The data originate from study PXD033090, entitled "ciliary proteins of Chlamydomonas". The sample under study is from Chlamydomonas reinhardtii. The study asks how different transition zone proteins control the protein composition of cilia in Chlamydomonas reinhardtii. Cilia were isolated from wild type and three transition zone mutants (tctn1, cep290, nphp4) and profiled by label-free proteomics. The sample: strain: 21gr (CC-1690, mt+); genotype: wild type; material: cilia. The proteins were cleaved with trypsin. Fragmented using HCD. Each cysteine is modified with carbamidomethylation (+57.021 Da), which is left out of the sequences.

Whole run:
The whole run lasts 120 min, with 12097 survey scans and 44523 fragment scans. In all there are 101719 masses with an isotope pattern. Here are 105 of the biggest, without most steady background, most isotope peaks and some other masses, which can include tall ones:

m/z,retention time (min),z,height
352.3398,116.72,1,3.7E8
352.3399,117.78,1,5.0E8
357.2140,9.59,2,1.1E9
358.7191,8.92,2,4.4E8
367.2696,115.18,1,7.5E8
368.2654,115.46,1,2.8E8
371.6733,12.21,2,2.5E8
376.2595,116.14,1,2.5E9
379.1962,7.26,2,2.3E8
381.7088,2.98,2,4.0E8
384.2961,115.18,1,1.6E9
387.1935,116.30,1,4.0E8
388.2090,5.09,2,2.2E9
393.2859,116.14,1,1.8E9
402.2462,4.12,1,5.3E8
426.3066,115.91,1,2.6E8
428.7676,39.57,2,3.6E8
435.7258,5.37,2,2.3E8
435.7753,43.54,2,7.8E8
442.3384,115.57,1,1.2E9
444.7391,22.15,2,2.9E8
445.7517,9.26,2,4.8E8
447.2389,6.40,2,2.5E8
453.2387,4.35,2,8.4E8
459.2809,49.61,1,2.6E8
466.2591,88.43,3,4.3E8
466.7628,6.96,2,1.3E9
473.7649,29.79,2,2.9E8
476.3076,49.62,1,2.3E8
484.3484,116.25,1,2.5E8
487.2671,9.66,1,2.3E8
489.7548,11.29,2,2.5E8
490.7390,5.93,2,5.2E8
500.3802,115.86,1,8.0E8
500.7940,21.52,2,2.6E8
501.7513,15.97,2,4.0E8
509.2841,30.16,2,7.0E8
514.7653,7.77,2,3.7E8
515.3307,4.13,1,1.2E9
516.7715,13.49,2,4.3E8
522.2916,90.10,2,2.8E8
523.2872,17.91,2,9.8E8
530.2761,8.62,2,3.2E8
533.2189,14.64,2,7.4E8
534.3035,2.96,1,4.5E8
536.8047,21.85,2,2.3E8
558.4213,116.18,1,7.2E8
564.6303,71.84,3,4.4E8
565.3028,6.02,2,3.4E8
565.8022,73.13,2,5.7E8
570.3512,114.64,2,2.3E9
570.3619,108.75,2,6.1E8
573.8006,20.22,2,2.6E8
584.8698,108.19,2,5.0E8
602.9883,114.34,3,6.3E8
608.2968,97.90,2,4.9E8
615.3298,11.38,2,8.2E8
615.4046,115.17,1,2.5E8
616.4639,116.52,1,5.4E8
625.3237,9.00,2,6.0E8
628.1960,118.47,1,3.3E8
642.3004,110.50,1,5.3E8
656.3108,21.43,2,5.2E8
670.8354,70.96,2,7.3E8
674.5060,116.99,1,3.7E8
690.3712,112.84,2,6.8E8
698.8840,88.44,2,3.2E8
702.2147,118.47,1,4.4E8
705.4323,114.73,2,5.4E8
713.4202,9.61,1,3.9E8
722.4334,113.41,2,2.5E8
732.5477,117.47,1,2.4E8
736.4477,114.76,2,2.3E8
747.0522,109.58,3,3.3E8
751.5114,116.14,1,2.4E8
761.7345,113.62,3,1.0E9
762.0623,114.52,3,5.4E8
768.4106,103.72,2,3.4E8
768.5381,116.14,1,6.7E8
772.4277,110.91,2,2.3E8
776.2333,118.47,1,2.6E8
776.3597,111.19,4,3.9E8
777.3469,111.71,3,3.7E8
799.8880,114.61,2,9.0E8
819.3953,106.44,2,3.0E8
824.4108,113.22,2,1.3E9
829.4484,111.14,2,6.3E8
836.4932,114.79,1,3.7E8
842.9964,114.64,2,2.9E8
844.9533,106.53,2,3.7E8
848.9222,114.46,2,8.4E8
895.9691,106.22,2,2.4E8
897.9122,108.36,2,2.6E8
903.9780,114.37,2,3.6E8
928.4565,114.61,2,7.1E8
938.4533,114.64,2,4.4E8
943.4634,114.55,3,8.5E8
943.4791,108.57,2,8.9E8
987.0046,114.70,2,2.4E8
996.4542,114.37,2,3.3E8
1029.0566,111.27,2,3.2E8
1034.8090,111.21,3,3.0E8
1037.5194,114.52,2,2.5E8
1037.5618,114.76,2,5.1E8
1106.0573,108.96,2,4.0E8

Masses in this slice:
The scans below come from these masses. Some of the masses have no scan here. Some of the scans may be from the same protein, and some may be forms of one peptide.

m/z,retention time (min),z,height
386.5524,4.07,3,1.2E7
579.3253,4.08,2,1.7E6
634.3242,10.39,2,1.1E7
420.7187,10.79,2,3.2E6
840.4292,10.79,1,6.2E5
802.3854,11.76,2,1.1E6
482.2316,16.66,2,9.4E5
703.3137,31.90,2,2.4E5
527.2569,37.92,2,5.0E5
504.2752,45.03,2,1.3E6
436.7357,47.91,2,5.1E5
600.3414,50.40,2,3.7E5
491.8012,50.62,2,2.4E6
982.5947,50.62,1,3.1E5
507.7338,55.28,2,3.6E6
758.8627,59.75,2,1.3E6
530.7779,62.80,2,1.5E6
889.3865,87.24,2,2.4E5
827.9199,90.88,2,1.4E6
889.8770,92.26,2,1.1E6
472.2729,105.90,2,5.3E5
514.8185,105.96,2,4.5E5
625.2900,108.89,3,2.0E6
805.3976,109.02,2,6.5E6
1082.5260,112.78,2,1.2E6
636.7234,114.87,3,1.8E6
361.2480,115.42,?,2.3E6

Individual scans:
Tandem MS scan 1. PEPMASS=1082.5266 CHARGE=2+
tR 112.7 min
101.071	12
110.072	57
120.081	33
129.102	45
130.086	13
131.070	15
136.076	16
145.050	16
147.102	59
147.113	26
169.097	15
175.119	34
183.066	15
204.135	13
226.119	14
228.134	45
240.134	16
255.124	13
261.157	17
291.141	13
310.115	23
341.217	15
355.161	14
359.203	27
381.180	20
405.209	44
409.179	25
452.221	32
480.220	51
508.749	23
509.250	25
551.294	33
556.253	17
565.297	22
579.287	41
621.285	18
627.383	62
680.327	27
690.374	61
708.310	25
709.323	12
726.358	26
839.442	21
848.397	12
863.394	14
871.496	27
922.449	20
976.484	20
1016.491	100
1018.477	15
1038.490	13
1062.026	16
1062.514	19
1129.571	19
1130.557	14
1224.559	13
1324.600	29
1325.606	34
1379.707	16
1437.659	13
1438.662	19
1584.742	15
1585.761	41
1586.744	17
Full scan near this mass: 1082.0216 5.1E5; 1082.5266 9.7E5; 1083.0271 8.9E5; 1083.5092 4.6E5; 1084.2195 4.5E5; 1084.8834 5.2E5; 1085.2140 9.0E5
Match: AVN(deam)GHVFITWDTLSTDGSNK via the M+1 peak
Estimated confidence: 80%
Close rivals: something unlisted (20%)
Source protein: Kringle domain-containing protein (CHLRE_05g240900v5, A0A2K3DT71), if the peptide is right
Peak annotations: 147.113 y(1), 261.157 y(2), 405.209 y(4), 621.285 y(6), 708.310 y(7), 922.449 y(9), 1324.600 y(12), 1584.742 y(14), 480.220 b(5), 579.287 b(6), 726.358 b(7), 839.442 b(8), 129.102 y(1)-H2O, 130.086 y(1)-NH3, 709.323 b(7)-NH3, 1224.559 b(11)-NH3, 1325.606 b(12)-NH3, 551.294 a(6), 310.115 internal N(deam)GH, 110.072 imm. H, 120.081 imm. F

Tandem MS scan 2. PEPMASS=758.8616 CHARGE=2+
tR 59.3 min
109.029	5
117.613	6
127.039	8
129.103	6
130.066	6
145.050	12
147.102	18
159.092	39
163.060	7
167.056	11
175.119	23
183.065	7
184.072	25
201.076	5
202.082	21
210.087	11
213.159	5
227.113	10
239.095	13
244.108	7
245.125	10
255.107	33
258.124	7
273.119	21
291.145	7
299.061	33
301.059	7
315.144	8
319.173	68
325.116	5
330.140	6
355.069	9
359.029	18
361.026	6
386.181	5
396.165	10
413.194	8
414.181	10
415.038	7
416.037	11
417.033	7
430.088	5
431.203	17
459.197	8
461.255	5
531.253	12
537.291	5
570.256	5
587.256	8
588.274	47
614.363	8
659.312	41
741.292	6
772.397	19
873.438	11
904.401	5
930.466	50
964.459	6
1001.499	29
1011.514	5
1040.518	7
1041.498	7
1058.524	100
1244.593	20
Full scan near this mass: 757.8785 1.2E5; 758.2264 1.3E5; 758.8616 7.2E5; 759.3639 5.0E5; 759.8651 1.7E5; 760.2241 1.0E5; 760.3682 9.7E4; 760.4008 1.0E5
Match: GGSAWGAGTLAGPDGSR
Estimated confidence: 99%
Source protein: NAD(P)H dehydrogenase (quinone) (CHLRE_10g456100v5, Q19VH5)
Peak annotations: 175.119 y(1), 319.173 y(3), 531.253 y(5), 588.274 y(6), 659.312 y(7), 772.397 y(8), 873.438 y(9), 930.466 y(10), 1001.499 y(11), 1058.524 y(12), 1244.593 y(13), 202.082 b(3), 273.119 b(4), 459.197 b(5), 587.256 b(7), 245.125 y(2)-NH3, 570.256 y(6)-H2O, 1040.518 y(12)-H2O, 1041.498 y(12)-NH3, 184.072 b(3)-H2O, 255.107 b(4)-H2O, 431.203 a(5), 244.108 internal WG, 258.124 internal AW, 315.144 internal AWG, 386.181 internal AWGA, 159.092 imm. W

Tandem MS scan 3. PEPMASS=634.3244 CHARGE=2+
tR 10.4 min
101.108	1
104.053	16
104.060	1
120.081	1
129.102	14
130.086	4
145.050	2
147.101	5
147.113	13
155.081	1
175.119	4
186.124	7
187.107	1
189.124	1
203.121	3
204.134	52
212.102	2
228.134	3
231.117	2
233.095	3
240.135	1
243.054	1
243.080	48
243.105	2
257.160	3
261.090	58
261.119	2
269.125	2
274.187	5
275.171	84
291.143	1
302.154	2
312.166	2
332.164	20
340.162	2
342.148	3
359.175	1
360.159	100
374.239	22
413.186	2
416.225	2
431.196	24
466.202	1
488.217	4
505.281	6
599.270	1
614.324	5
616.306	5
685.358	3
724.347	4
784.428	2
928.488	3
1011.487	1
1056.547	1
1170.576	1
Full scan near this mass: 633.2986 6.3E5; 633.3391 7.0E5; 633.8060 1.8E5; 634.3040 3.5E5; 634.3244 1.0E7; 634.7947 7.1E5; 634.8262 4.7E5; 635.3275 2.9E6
Match: PGGGAGSVAPTPSGR
Estimated confidence: 90%
Source protein: Flagellar associated protein (CHLRE_06g285900v5, A0A2K3DQ36)
Peak annotations: 175.119 y(1), 416.225 y(4), 614.324 y(6), 685.358 y(7), 784.428 y(8), 928.488 y(10), 1056.547 y(12), 1170.576 y(14), 155.081 b(2), 212.102 b(3), 269.125 b(4), 340.162 b(5), 466.202 b(7)-H2O, 312.166 a(5)

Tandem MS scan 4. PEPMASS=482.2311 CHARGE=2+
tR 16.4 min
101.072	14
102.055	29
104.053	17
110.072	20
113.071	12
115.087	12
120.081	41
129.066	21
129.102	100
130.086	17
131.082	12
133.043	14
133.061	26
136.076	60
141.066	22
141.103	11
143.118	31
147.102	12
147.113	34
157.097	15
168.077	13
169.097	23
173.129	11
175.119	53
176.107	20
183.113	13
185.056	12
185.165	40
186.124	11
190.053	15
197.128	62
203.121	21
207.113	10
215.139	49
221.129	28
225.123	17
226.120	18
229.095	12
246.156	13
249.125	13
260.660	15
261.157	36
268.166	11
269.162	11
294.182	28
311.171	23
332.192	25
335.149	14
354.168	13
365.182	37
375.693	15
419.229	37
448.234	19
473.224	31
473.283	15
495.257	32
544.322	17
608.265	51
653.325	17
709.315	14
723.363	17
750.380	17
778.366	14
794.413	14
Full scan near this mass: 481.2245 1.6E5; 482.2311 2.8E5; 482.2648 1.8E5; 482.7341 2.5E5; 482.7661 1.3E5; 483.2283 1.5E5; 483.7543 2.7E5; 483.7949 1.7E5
Match: QGGICICR
Estimated confidence: 90%
Source protein: Tr-type G domain-containing protein (CHLRE_06g284750v5, A0A2K3DPW5)
Peak annotations: 175.119 y(1), 335.149 y(2), 448.234 y(3), 608.265 y(4), 778.366 y(6), 168.077 b(2)-H2O, 101.072 a(1), 473.224 prec-H2O^2, 133.043 imm. C(cam)

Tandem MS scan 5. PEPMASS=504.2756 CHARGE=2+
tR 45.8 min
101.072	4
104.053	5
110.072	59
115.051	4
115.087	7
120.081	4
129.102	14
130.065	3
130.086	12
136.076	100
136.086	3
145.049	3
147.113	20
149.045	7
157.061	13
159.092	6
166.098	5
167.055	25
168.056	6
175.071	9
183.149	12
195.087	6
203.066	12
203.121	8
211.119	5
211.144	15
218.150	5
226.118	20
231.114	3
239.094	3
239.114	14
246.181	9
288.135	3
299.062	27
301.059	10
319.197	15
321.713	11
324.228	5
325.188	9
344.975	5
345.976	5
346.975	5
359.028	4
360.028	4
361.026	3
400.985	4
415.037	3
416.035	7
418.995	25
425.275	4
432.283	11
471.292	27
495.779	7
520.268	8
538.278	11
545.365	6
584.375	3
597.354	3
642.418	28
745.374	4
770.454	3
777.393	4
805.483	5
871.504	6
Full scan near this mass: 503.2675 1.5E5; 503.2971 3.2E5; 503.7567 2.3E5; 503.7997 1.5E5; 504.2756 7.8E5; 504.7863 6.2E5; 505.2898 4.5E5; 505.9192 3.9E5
Match: SDYPIITAK
Estimated confidence: 99%
Source protein: NAD(P)H dehydrogenase (quinone) (CHLRE_10g456100v5, Q19VH5)
Peak annotations: 147.113 y(1), 218.150 y(2), 319.197 y(3), 432.283 y(4), 545.365 y(5), 642.418 y(6), 321.713 y(6)^2, 805.483 y(7), 203.066 b(2), 129.102 y(1)-H2O, 130.086 y(1)-NH3, 175.071 a(2), 324.228 internal PII, 425.275 internal PIIT, 136.076 imm. Y
Likely interfering peptide: HTWLPQVK [z=2] - 239.114 b(2), 246.181 y(2), 471.292 y(4), 538.278 b(4), 584.375 y(5), 770.454 y(6), 871.504 y(7)

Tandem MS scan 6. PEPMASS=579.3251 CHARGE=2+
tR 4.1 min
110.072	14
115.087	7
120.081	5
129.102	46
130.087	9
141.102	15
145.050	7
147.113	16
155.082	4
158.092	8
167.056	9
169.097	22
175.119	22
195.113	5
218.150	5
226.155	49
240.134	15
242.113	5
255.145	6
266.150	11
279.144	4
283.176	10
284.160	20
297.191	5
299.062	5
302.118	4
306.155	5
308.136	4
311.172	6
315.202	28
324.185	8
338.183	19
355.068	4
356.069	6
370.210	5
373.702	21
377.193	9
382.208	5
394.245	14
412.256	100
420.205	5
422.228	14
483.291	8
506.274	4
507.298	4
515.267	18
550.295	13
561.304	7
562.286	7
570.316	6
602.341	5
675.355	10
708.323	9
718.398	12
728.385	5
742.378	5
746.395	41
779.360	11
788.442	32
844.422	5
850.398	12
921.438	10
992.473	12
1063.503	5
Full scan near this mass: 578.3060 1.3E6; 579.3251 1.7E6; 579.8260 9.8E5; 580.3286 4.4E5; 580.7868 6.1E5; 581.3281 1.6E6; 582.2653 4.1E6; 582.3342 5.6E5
Match: SGPKPAHAPPAK
Estimated confidence: 99%
Source protein: Kringle domain-containing protein (CHLRE_05g240900v5, A0A2K3DT71)
Peak annotations: 147.113 y(1), 218.150 y(2), 315.202 y(3), 412.256 y(4), 483.291 y(5), 788.442 y(8), 507.298 y(10)^2, 242.113 b(3), 370.210 b(4), 675.355 b(7), 338.183 b(7)^2, 746.395 b(8), 373.702 b(8)^2, 422.228 b(9)^2, 506.274 b(11)^2, 129.102 y(1)-H2O, 130.087 y(1)-NH3, 297.191 y(3)-H2O, 394.245 y(4)-H2O, 728.385 b(8)-H2O, 718.398 a(8), 570.316 prec-H2O^2, 141.102 internal PA-CO, 155.082 internal GP, 169.097 internal PA, 195.113 internal PP, 226.155 internal PK, 266.150 internal APP, 283.176 internal GPK, 306.155 internal PAH, 377.193 internal PAHA, 602.341 internal PKPAHA, 110.072 imm. H

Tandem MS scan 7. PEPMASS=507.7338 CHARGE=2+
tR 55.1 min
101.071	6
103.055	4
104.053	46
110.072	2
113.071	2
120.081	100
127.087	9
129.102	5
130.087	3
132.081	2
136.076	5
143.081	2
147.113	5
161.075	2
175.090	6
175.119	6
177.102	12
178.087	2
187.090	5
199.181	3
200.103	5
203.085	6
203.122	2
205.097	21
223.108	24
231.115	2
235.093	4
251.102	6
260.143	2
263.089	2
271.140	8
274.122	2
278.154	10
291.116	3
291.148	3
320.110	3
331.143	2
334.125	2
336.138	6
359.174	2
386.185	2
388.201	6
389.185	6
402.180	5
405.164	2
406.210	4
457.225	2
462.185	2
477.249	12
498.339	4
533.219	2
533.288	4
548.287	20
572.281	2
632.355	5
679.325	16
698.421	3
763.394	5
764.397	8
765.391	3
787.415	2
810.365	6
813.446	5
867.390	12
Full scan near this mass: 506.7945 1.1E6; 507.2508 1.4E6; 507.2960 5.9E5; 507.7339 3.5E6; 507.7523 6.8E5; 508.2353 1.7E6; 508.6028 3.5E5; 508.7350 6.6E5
Match: FGMMAAQMK
Estimated confidence: 99%
Source protein: NAD(P)H dehydrogenase (quinone) (CHLRE_10g456100v5, Q19VH5)
Peak annotations: 147.113 y(1), 278.154 y(2), 406.210 y(3), 477.249 y(4), 548.287 y(5), 679.325 y(6), 810.365 y(7), 867.390 y(8), 205.097 b(2), 336.138 b(3), 129.102 y(1)-H2O, 130.087 y(1)-NH3, 260.143 y(2)-H2O, 388.201 y(3)-H2O, 389.185 y(3)-NH3, 187.090 b(2)-H2O, 177.102 a(2), 143.081 internal AA, 175.090 internal MA-CO, 200.103 internal AQ, 203.085 internal MA, 235.093 internal MM-CO, 263.089 internal MM, 271.140 internal AAQ, 274.122 internal MAA, 320.110 internal GMM, 331.143 internal AQM, 334.125 internal MMA, 402.180 internal MAAQ, 405.164 internal MMAA, 101.071 imm. Q, 104.053 imm. M, 120.081 imm. F

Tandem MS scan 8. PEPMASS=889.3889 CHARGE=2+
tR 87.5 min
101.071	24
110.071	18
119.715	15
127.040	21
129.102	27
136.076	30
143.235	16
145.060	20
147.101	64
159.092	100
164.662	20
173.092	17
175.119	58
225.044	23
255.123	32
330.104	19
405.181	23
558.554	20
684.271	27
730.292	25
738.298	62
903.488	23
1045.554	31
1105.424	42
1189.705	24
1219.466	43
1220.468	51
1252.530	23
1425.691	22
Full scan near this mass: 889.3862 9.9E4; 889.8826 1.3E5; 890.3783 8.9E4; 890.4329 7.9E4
Match: ATWSLNGNSYAYCDR
Estimated confidence: 90%
Source protein: Kringle domain-containing protein (CHLRE_05g240900v5, A0A2K3DT71)
Peak annotations: 175.119 y(1), 684.271 y(5), 1105.424 y(9), 1219.466 y(10), 173.092 b(2), 136.076 imm. Y, 159.092 imm. W, 1220.468 y(10) isotope

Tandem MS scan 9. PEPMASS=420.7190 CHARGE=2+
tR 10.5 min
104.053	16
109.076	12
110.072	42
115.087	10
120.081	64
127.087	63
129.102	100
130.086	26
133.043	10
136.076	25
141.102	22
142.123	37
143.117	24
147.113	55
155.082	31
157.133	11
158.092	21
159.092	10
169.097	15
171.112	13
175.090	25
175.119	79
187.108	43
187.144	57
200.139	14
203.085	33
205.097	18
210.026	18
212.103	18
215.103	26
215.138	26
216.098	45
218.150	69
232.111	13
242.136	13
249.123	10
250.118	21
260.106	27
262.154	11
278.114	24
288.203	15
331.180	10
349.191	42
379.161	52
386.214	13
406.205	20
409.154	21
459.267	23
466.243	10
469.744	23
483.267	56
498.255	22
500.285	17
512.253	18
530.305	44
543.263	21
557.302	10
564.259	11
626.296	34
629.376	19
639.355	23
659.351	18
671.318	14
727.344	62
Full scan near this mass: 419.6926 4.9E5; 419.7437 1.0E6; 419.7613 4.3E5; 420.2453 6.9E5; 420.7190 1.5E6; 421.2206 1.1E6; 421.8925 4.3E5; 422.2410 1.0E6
Match: ITNYMAK
Estimated confidence: 99%
Source protein: Kringle domain-containing protein (CHLRE_05g240900v5, A0A2K3DT71)
Peak annotations: 147.113 y(1), 218.150 y(2), 349.191 y(3), 512.253 y(4), 626.296 y(5), 727.344 y(6), 215.138 b(2), 129.102 y(1)-H2O, 130.086 y(1)-NH3, 200.139 y(2)-H2O, 331.180 y(3)-H2O, 187.144 a(2), 379.161 internal TNY, 409.154 internal NYM, 104.053 imm. M, 136.076 imm. Y

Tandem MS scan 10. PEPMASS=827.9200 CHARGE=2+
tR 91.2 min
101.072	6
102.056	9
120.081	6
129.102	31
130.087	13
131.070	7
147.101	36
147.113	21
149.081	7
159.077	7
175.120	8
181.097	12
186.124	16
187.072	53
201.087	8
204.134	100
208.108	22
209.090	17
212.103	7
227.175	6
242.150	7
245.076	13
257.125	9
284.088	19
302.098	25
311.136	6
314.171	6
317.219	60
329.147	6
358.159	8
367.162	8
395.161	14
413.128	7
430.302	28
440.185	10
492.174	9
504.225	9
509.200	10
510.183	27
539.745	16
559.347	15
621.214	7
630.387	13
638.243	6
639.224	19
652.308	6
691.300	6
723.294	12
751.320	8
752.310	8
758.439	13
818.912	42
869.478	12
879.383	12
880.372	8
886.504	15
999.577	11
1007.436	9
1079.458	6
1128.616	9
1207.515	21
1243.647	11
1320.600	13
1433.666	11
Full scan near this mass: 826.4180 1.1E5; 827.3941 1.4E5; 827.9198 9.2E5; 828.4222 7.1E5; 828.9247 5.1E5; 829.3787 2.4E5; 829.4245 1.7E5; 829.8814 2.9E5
Match: QPGEDELQQAEILGK
Estimated confidence: 99%
Source protein: NAD(P)H dehydrogenase (quinone) (CHLRE_10g456100v5, Q19VH5)
Peak annotations: 147.113 y(1), 204.134 y(2), 317.219 y(3), 430.302 y(4), 559.347 y(5), 630.387 y(6), 758.439 y(7), 886.504 y(8), 999.577 y(9), 1128.616 y(10), 1243.647 y(11), 129.102 y(1)-H2O, 130.087 y(1)-NH3, 186.124 y(2)-H2O, 869.478 y(8)-NH3, 208.108 b(2)-H2O, 209.090 b(2)-NH3, 395.161 b(4)-NH3, 509.200 b(5)-H2O, 510.183 b(5)-NH3, 638.243 b(6)-H2O, 639.224 b(6)-NH3, 751.320 b(7)-H2O, 752.310 b(7)-NH3, 879.383 b(8)-H2O, 880.372 b(8)-NH3, 1007.436 b(9)-H2O, 1079.458 b(10)-NH3, 1207.515 b(11)-H2O, 1320.600 b(12)-H2O, 1433.666 b(13)-H2O, 101.072 a(1), 818.912 prec-H2O^2, 159.077 internal GE-CO, 187.072 internal GE, 201.087 internal AE, 227.175 internal IL, 242.150 internal LQ, 245.076 internal ED, 257.125 internal QQ, 284.088 internal GED-H2O, 302.098 internal GED, 311.136 internal QAE-H2O, 314.171 internal AEI, 329.147 internal QAE, 358.159 internal DEL, 102.056 imm. E

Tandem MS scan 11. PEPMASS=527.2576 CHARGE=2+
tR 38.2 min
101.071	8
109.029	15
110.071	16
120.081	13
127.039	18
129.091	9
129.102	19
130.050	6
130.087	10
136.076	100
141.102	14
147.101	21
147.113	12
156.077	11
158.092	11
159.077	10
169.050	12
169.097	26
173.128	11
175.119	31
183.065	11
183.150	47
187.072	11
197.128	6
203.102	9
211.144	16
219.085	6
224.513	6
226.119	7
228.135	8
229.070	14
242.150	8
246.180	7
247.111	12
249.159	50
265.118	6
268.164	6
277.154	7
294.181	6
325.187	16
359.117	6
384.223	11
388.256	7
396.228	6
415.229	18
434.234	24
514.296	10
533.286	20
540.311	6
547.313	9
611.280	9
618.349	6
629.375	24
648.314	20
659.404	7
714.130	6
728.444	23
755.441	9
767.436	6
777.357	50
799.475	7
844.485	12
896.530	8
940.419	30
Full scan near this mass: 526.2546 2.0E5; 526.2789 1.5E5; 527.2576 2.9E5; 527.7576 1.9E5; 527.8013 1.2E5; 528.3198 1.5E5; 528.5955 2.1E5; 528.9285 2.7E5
Match: IYEDNMLR
Estimated confidence: 99%
Source protein: RabGAP/TBC protein (CHLREDRAFT_195581, A0ABF7PHG5)
Peak annotations: 175.119 y(1), 533.286 y(4), 648.314 y(5), 777.357 y(6), 940.419 y(7), 277.154 b(2), 158.092 y(1)-NH3, 249.159 a(2), 359.117 internal EDN, 136.076 imm. Y

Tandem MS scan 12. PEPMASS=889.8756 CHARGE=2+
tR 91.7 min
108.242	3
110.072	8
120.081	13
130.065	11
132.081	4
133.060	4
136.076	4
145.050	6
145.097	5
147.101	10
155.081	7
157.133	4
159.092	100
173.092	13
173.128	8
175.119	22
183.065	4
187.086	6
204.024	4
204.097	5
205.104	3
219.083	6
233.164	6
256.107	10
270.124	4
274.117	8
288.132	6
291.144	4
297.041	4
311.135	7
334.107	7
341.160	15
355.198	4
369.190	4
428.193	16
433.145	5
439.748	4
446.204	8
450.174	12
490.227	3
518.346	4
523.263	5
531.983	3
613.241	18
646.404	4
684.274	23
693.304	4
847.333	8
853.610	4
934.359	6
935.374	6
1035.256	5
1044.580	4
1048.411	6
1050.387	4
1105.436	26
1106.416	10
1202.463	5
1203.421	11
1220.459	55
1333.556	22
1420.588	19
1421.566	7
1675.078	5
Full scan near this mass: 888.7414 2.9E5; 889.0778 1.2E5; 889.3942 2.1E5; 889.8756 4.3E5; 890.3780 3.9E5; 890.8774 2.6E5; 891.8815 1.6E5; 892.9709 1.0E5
Relative to scan 8, this peptide measures about 0.97 Da heavier. Shared peaks include that scan's b(2), y(1), y(5) and y(9). Moved by the same mass: that scan's y(10) to 1220.459.
Match: ATWSLN(deam)GNSYAYCDR
Estimated confidence: 98%
Source protein: Kringle domain-containing protein (CHLRE_05g240900v5, A0A2K3DT71)
Peak annotations: 175.119 y(1), 450.174 y(3), 613.241 y(4), 684.274 y(5), 847.333 y(6), 934.359 y(7), 1048.411 y(8), 1105.436 y(9), 1220.459 y(10), 1333.556 y(11), 1420.588 y(12), 173.092 b(2), 446.204 b(4), 433.145 y(3)-NH3, 1202.463 y(10)-H2O, 1203.421 y(10)-NH3, 155.081 b(2)-H2O, 341.160 b(3)-H2O, 428.193 b(4)-H2O, 145.097 a(2), 256.107 internal WS-H2O, 270.124 internal TW-H2O, 274.117 internal WS, 288.132 internal TW, 136.076 imm. Y, 159.092 imm. W

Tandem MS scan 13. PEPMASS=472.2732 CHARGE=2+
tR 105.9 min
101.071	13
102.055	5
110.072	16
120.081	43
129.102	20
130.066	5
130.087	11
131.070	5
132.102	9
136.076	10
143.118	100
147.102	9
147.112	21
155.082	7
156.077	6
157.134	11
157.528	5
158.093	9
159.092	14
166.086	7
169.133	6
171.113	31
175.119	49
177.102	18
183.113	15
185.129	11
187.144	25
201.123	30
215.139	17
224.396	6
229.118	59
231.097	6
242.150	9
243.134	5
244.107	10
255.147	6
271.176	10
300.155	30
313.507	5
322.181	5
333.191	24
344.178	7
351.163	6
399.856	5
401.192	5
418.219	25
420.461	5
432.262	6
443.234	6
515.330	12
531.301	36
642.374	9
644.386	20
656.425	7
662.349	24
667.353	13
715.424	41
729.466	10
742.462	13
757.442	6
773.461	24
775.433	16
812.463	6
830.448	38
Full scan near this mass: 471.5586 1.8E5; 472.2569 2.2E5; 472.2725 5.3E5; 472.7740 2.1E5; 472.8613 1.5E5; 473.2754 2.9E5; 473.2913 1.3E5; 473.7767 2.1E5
Match: IDALLGWR
Estimated confidence: 99%
Source protein: Uncharacterized protein (CHLRE_08g366101v5, A0A2K3DGV6)
Peak annotations: 175.119 y(1), 418.219 y(3), 531.301 y(4), 644.386 y(5), 715.424 y(6), 830.448 y(7), 229.118 b(2), 300.155 b(3), 158.093 y(1)-NH3, 401.192 y(3)-NH3, 201.123 a(2), 159.092 imm. W

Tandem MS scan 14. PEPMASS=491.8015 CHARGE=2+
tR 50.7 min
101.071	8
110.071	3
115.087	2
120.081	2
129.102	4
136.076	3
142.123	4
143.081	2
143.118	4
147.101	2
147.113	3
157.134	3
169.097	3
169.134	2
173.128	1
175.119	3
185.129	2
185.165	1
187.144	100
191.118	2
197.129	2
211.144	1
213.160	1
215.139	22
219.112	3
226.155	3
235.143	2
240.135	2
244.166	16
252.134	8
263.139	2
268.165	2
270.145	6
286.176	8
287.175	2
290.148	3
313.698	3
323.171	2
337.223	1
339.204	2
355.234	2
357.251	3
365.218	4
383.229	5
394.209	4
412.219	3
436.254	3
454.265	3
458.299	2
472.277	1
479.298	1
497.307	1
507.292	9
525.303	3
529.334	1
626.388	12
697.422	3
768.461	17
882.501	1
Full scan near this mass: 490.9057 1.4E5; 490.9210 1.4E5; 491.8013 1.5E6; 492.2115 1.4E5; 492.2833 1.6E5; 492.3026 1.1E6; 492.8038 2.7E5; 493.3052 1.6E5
Match: TIAAPATLPK
Estimated confidence: 99%
Source protein: Kringle domain-containing protein (CHLRE_05g240900v5, A0A2K3DT71)
Peak annotations: 147.113 y(1), 244.166 y(2), 357.251 y(3), 458.299 y(4), 529.334 y(5), 626.388 y(6), 313.698 y(6)^2, 697.422 y(7), 768.461 y(8), 215.139 b(2), 286.176 b(3), 454.265 b(5), 525.303 b(6), 129.102 y(1)-H2O, 226.155 y(2)-H2O, 197.129 b(2)-H2O, 268.165 b(3)-H2O, 339.204 b(4)-H2O, 436.254 b(5)-H2O, 507.292 b(6)-H2O, 187.144 a(2), 497.307 a(6), 115.087 internal AA-CO, 143.081 internal AA, 157.134 internal IA-CO, 169.097 internal AP, 185.129 internal IA, 211.144 internal LP, 240.135 internal AAP, 252.134 internal PAT-H2O, 270.145 internal PAT, 383.229 internal PATL

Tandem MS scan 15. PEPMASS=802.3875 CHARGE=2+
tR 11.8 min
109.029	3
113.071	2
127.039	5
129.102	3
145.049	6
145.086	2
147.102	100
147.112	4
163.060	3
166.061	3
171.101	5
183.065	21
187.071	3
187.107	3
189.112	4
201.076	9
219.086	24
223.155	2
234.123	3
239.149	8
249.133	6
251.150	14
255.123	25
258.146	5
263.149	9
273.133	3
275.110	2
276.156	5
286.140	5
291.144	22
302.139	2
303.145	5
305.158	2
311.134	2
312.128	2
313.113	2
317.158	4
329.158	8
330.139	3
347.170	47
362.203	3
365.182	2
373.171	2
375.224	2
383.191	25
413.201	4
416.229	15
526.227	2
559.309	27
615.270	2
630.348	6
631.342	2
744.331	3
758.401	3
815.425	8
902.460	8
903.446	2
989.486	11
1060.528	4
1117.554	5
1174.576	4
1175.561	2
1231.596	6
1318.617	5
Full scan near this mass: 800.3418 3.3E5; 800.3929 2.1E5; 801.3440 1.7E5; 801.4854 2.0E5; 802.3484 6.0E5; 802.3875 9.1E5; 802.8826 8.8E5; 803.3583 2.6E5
Match: ADVSGGGASSGGAAPSVEK
Estimated confidence: 90%
Source protein: a variant or close relative of RabGAP/TBC protein (CHLREDRAFT_195581, A0ABF7PHG5)
Peak annotations: 147.112 y(1), 276.156 y(2), 375.224 y(3), 559.309 y(5), 630.348 y(6), 758.401 y(8), 815.425 y(9), 902.460 y(10), 989.486 y(11), 1060.528 y(12), 1117.554 y(13), 1174.576 y(14), 1231.596 y(15), 1318.617 y(16), 187.071 b(2), 286.140 b(3), 373.171 b(4), 615.270 b(8), 129.102 y(1)-H2O, 526.227 b(7)-H2O, 258.146 a(3), 413.201 internal PSVE

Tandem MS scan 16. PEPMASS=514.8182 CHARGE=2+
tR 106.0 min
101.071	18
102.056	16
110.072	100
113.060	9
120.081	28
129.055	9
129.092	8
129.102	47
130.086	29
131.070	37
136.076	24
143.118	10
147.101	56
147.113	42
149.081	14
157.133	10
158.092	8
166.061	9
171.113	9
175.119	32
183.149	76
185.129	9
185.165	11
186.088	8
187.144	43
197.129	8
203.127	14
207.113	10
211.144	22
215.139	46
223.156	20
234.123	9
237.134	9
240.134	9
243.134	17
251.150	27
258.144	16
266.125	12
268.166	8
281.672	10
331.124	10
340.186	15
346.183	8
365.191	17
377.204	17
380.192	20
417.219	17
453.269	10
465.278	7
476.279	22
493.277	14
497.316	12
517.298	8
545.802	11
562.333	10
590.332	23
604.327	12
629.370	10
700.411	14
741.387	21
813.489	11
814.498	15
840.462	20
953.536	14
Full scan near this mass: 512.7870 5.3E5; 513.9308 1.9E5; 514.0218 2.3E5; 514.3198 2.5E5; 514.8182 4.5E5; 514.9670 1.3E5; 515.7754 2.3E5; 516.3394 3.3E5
Match: TLLALVAGGGR via the M+1 peak
Estimated confidence: 99%
Source protein: Uncharacterized protein (CHLRE_08g366101v5, A0A2K3DGV6)
Peak annotations: 175.119 y(1), 346.183 y(4), 417.219 y(5), 629.370 y(7), 700.411 y(8), 813.489 y(9), 215.139 b(2), 158.092 y(1)-NH3, 197.129 b(2)-H2O, 187.144 a(2), 814.498 y(9) isotope

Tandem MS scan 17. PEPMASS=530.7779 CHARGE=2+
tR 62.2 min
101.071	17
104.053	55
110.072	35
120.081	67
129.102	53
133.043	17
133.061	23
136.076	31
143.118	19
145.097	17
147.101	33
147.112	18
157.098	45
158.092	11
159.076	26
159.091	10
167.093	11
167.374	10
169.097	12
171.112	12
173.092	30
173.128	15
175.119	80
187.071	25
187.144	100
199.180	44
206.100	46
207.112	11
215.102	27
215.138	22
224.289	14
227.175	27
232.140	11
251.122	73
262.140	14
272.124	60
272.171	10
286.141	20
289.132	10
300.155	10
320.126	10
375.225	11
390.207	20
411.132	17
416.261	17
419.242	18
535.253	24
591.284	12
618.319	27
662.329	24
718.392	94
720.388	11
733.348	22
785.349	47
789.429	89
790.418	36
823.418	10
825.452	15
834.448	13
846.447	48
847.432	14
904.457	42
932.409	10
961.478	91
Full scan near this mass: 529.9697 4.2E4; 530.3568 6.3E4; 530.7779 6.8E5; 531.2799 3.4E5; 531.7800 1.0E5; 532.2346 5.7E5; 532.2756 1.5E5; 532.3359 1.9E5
Match: VGDAGELLMR
Estimated confidence: 99%
Source protein: RabGAP/TBC protein (CHLREDRAFT_195581, A0ABF7PHG5)
Peak annotations: 175.119 y(1), 419.242 y(3), 718.392 y(6), 789.429 y(7), 904.457 y(8), 961.478 y(9), 157.098 b(2), 272.124 b(3), 158.092 y(1)-NH3, 289.132 y(2)-NH3, 129.102 a(2), 300.155 internal GEL, 104.053 imm. M

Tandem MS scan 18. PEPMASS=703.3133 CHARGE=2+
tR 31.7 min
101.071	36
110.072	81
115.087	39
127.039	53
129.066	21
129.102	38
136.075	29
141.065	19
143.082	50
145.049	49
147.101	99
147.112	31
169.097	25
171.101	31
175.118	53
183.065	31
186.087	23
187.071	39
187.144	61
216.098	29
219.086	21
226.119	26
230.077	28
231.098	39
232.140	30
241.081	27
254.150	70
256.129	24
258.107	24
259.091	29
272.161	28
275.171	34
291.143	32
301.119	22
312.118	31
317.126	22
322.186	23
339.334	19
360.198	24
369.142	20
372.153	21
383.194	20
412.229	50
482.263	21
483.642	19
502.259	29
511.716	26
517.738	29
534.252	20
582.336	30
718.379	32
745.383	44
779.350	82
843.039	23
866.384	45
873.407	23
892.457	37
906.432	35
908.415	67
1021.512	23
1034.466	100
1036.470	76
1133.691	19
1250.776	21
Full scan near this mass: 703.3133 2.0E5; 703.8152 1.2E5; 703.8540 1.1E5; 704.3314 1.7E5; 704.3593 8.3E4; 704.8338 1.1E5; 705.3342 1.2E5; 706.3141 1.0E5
Match: AAGGDPASPACEFR
Estimated confidence: 90%
Source protein: Uncharacterized protein (CHLRE_08g366101v5, A0A2K3DGV6)
Peak annotations: 175.118 y(1), 322.186 y(2), 779.350 y(6), 866.384 y(7), 1034.466 y(9), 517.738 y(9)^2, 143.082 b(2), 372.153 b(5), 115.087 a(2)

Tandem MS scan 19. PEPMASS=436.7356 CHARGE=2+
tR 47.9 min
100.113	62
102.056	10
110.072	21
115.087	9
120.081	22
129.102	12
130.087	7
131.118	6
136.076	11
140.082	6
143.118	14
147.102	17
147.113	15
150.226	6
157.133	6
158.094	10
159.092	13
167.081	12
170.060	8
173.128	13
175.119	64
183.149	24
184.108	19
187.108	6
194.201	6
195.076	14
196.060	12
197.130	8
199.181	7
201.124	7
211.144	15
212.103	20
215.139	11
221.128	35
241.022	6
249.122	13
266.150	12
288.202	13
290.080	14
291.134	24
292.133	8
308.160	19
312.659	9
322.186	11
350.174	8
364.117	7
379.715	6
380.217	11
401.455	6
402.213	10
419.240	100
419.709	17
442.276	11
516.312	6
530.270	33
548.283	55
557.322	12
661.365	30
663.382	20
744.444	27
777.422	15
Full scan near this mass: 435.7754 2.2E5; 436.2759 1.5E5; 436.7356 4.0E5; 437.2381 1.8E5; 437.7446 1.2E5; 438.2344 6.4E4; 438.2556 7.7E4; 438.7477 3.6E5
Match: NPLEPFR
Estimated confidence: 99%
Source protein: Tr-type G domain-containing protein (CHLRE_06g284750v5, A0A2K3DPW5)
Peak annotations: 175.119 y(1), 322.186 y(2), 419.240 y(3), 548.283 y(4), 661.365 y(5), 379.715 y(6)^2, 212.103 b(2), 158.094 y(1)-NH3, 402.213 y(3)-NH3, 530.270 y(4)-H2O, 195.076 b(2)-NH3, 308.160 b(3)-NH3, 184.108 a(2), 183.149 internal PL-CO, 211.144 internal PL, 102.056 imm. E, 120.081 imm. F

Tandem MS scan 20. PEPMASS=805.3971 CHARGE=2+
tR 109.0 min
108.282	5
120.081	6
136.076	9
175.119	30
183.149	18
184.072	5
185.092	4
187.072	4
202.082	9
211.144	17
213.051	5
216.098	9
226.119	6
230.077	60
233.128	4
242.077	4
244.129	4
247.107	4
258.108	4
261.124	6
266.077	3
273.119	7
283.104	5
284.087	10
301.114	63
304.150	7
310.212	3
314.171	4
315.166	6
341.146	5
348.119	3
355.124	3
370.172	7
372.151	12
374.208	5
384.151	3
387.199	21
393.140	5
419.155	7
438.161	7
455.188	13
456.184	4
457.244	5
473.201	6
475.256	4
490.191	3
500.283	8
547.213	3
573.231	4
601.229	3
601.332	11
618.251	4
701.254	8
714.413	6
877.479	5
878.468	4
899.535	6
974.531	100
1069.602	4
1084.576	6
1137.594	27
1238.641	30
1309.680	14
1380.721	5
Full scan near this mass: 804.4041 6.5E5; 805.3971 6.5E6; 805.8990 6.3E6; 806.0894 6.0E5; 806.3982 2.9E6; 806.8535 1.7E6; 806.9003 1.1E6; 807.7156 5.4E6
Match: NDAATYPYLTLPDR
Estimated confidence: 99%
Source protein: Kringle domain-containing protein (CHLRE_05g240900v5, A0A2K3DT71)
Peak annotations: 175.119 y(1), 387.199 y(3), 500.283 y(4), 601.332 y(5), 714.413 y(6), 877.479 y(7), 974.531 y(8), 1137.594 y(9), 1238.641 y(10), 1309.680 y(11), 1380.721 y(12), 230.077 b(2), 301.114 b(3), 372.151 b(4), 473.201 b(5), 370.172 y(3)-NH3, 213.051 b(2)-NH3, 283.104 b(3)-H2O, 284.087 b(3)-NH3, 355.124 b(4)-NH3, 455.188 b(5)-H2O, 618.251 b(6)-H2O, 202.082 a(2), 273.119 a(3), 183.149 internal LP-CO, 187.072 internal DA, 211.144 internal LP, 226.119 internal AAT-H2O, 233.128 internal YP-CO, 244.129 internal AAT, 258.108 internal DAA, 261.124 internal YP, 374.208 internal PYL, 475.256 internal PYLT, 136.076 imm. Y

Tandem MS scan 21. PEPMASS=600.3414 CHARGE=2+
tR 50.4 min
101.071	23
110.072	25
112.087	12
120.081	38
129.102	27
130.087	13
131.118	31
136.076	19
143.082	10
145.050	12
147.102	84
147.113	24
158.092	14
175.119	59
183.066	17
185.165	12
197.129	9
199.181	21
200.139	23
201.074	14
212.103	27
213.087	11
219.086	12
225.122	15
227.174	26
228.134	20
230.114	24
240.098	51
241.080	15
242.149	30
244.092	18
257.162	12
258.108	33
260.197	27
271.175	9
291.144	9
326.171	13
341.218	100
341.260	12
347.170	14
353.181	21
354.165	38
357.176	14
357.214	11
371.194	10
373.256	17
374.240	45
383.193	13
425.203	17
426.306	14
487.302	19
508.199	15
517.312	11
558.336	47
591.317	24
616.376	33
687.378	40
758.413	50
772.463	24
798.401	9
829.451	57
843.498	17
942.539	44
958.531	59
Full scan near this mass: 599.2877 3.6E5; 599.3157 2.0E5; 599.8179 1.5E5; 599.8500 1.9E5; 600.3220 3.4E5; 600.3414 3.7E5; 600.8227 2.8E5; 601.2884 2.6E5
Match: LQDAGVVLQTR
Estimated confidence: 99%
Source protein: Uncharacterized protein (CHLRE_17g741950v5, A0A2K3CRT2)
Peak annotations: 175.119 y(1), 517.312 y(4), 616.376 y(5), 772.463 y(7), 843.498 y(8), 958.531 y(9), 242.149 b(2), 357.176 b(3), 158.092 y(1)-NH3, 225.122 b(2)-NH3, 101.071 imm. Q, 112.087 imm. R-NH3

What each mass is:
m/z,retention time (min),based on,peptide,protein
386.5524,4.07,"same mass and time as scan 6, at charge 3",SGPKPAHAPPAK,Kringle domain-containing protein (A0A2K3DT71)
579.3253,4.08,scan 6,SGPKPAHAPPAK,Kringle domain-containing protein (A0A2K3DT71)
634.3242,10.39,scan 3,PGGGAGSVAPTPSGR,Flagellar associated protein (A0A2K3DQ36)
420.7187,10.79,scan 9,ITNYMAK,Kringle domain-containing protein (A0A2K3DT71)
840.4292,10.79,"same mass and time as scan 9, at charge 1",ITNYMAK,Kringle domain-containing protein (A0A2K3DT71)
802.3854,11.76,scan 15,ADVSGGGASSGGAAPSVEK,a variant or close relative of RabGAP/TBC protein (A0ABF7PHG5)
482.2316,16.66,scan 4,QGGICICR,Tr-type G domain-containing protein (A0A2K3DPW5)
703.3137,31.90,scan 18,AAGGDPASPACEFR,Uncharacterized protein (A0A2K3DGV6)
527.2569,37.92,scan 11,IYEDNMLR,RabGAP/TBC protein (A0ABF7PHG5)
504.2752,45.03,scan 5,SDYPIITAK,NAD(P)H dehydrogenase (quinone) (Q19VH5)
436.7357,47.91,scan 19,NPLEPFR,Tr-type G domain-containing protein (A0A2K3DPW5)
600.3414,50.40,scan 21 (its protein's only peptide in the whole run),LQDAGVVLQTR,Uncharacterized protein (A0A2K3CRT2) (rests on one peptide)
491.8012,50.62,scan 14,TIAAPATLPK,Kringle domain-containing protein (A0A2K3DT71)
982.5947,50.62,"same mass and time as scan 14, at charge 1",TIAAPATLPK,Kringle domain-containing protein (A0A2K3DT71)
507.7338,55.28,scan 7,FGMMAAQMK,NAD(P)H dehydrogenase (quinone) (Q19VH5)
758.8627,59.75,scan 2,GGSAWGAGTLAGPDGSR,NAD(P)H dehydrogenase (quinone) (Q19VH5)
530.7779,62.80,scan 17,VGDAGELLMR,RabGAP/TBC protein (A0ABF7PHG5)
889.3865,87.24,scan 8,ATWSLNGNSYAYCDR,Kringle domain-containing protein (A0A2K3DT71)
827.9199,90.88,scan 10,QPGEDELQQAEILGK,NAD(P)H dehydrogenase (quinone) (Q19VH5)
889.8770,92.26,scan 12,ATWSLN(deam)GNSYAYCDR,Kringle domain-containing protein (A0A2K3DT71)
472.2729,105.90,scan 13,IDALLGWR,Uncharacterized protein (A0A2K3DGV6)
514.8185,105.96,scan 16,TLLALVAGGGR via the M+1 peak,Uncharacterized protein (A0A2K3DGV6)
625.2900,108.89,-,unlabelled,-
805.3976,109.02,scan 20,NDAATYPYLTLPDR,Kringle domain-containing protein (A0A2K3DT71)
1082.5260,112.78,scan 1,AVN(deam)GHVFITWDTLSTDGSNK via the M+1 peak (uncertain),"Kringle domain-containing protein (A0A2K3DT71), if the peptide is right"
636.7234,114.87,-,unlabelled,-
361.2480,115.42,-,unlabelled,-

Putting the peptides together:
- Scans 2, 5, 7 and 10: 4 peptides of NAD(P)H dehydrogenase (quinone) (CHLRE_10g456100v5, Q19VH5). These scans cover residues 57-65, 81-89 and 159-190 of its 201 residues.
- Scans 4 and 19: 2 peptides of Tr-type G domain-containing protein (CHLRE_06g284750v5, A0A2K3DPW5). These scans cover residues 372-378 and 525-532 of its 574 residues.
- Scans 6, 8, 9, 12, 14 and 20: 5 peptides of Kringle domain-containing protein (CHLRE_05g240900v5, A0A2K3DT71). These scans cover residues 387-396, 433-439, 452-465, 733-747 and 1121-1132 of its 1210 residues. Scan 1 may belong here too.
- Scans 11, 15 and 17: 3 peptides of RabGAP/TBC protein (CHLREDRAFT_195581, A0ABF7PHG5) or of its close relatives.
- Scans 13, 16 and 18: 3 peptides of Uncharacterized protein (CHLRE_08g366101v5, A0A2K3DGV6). These scans cover residues 83-90, 427-440 and 1383-1393 of its 2139 residues.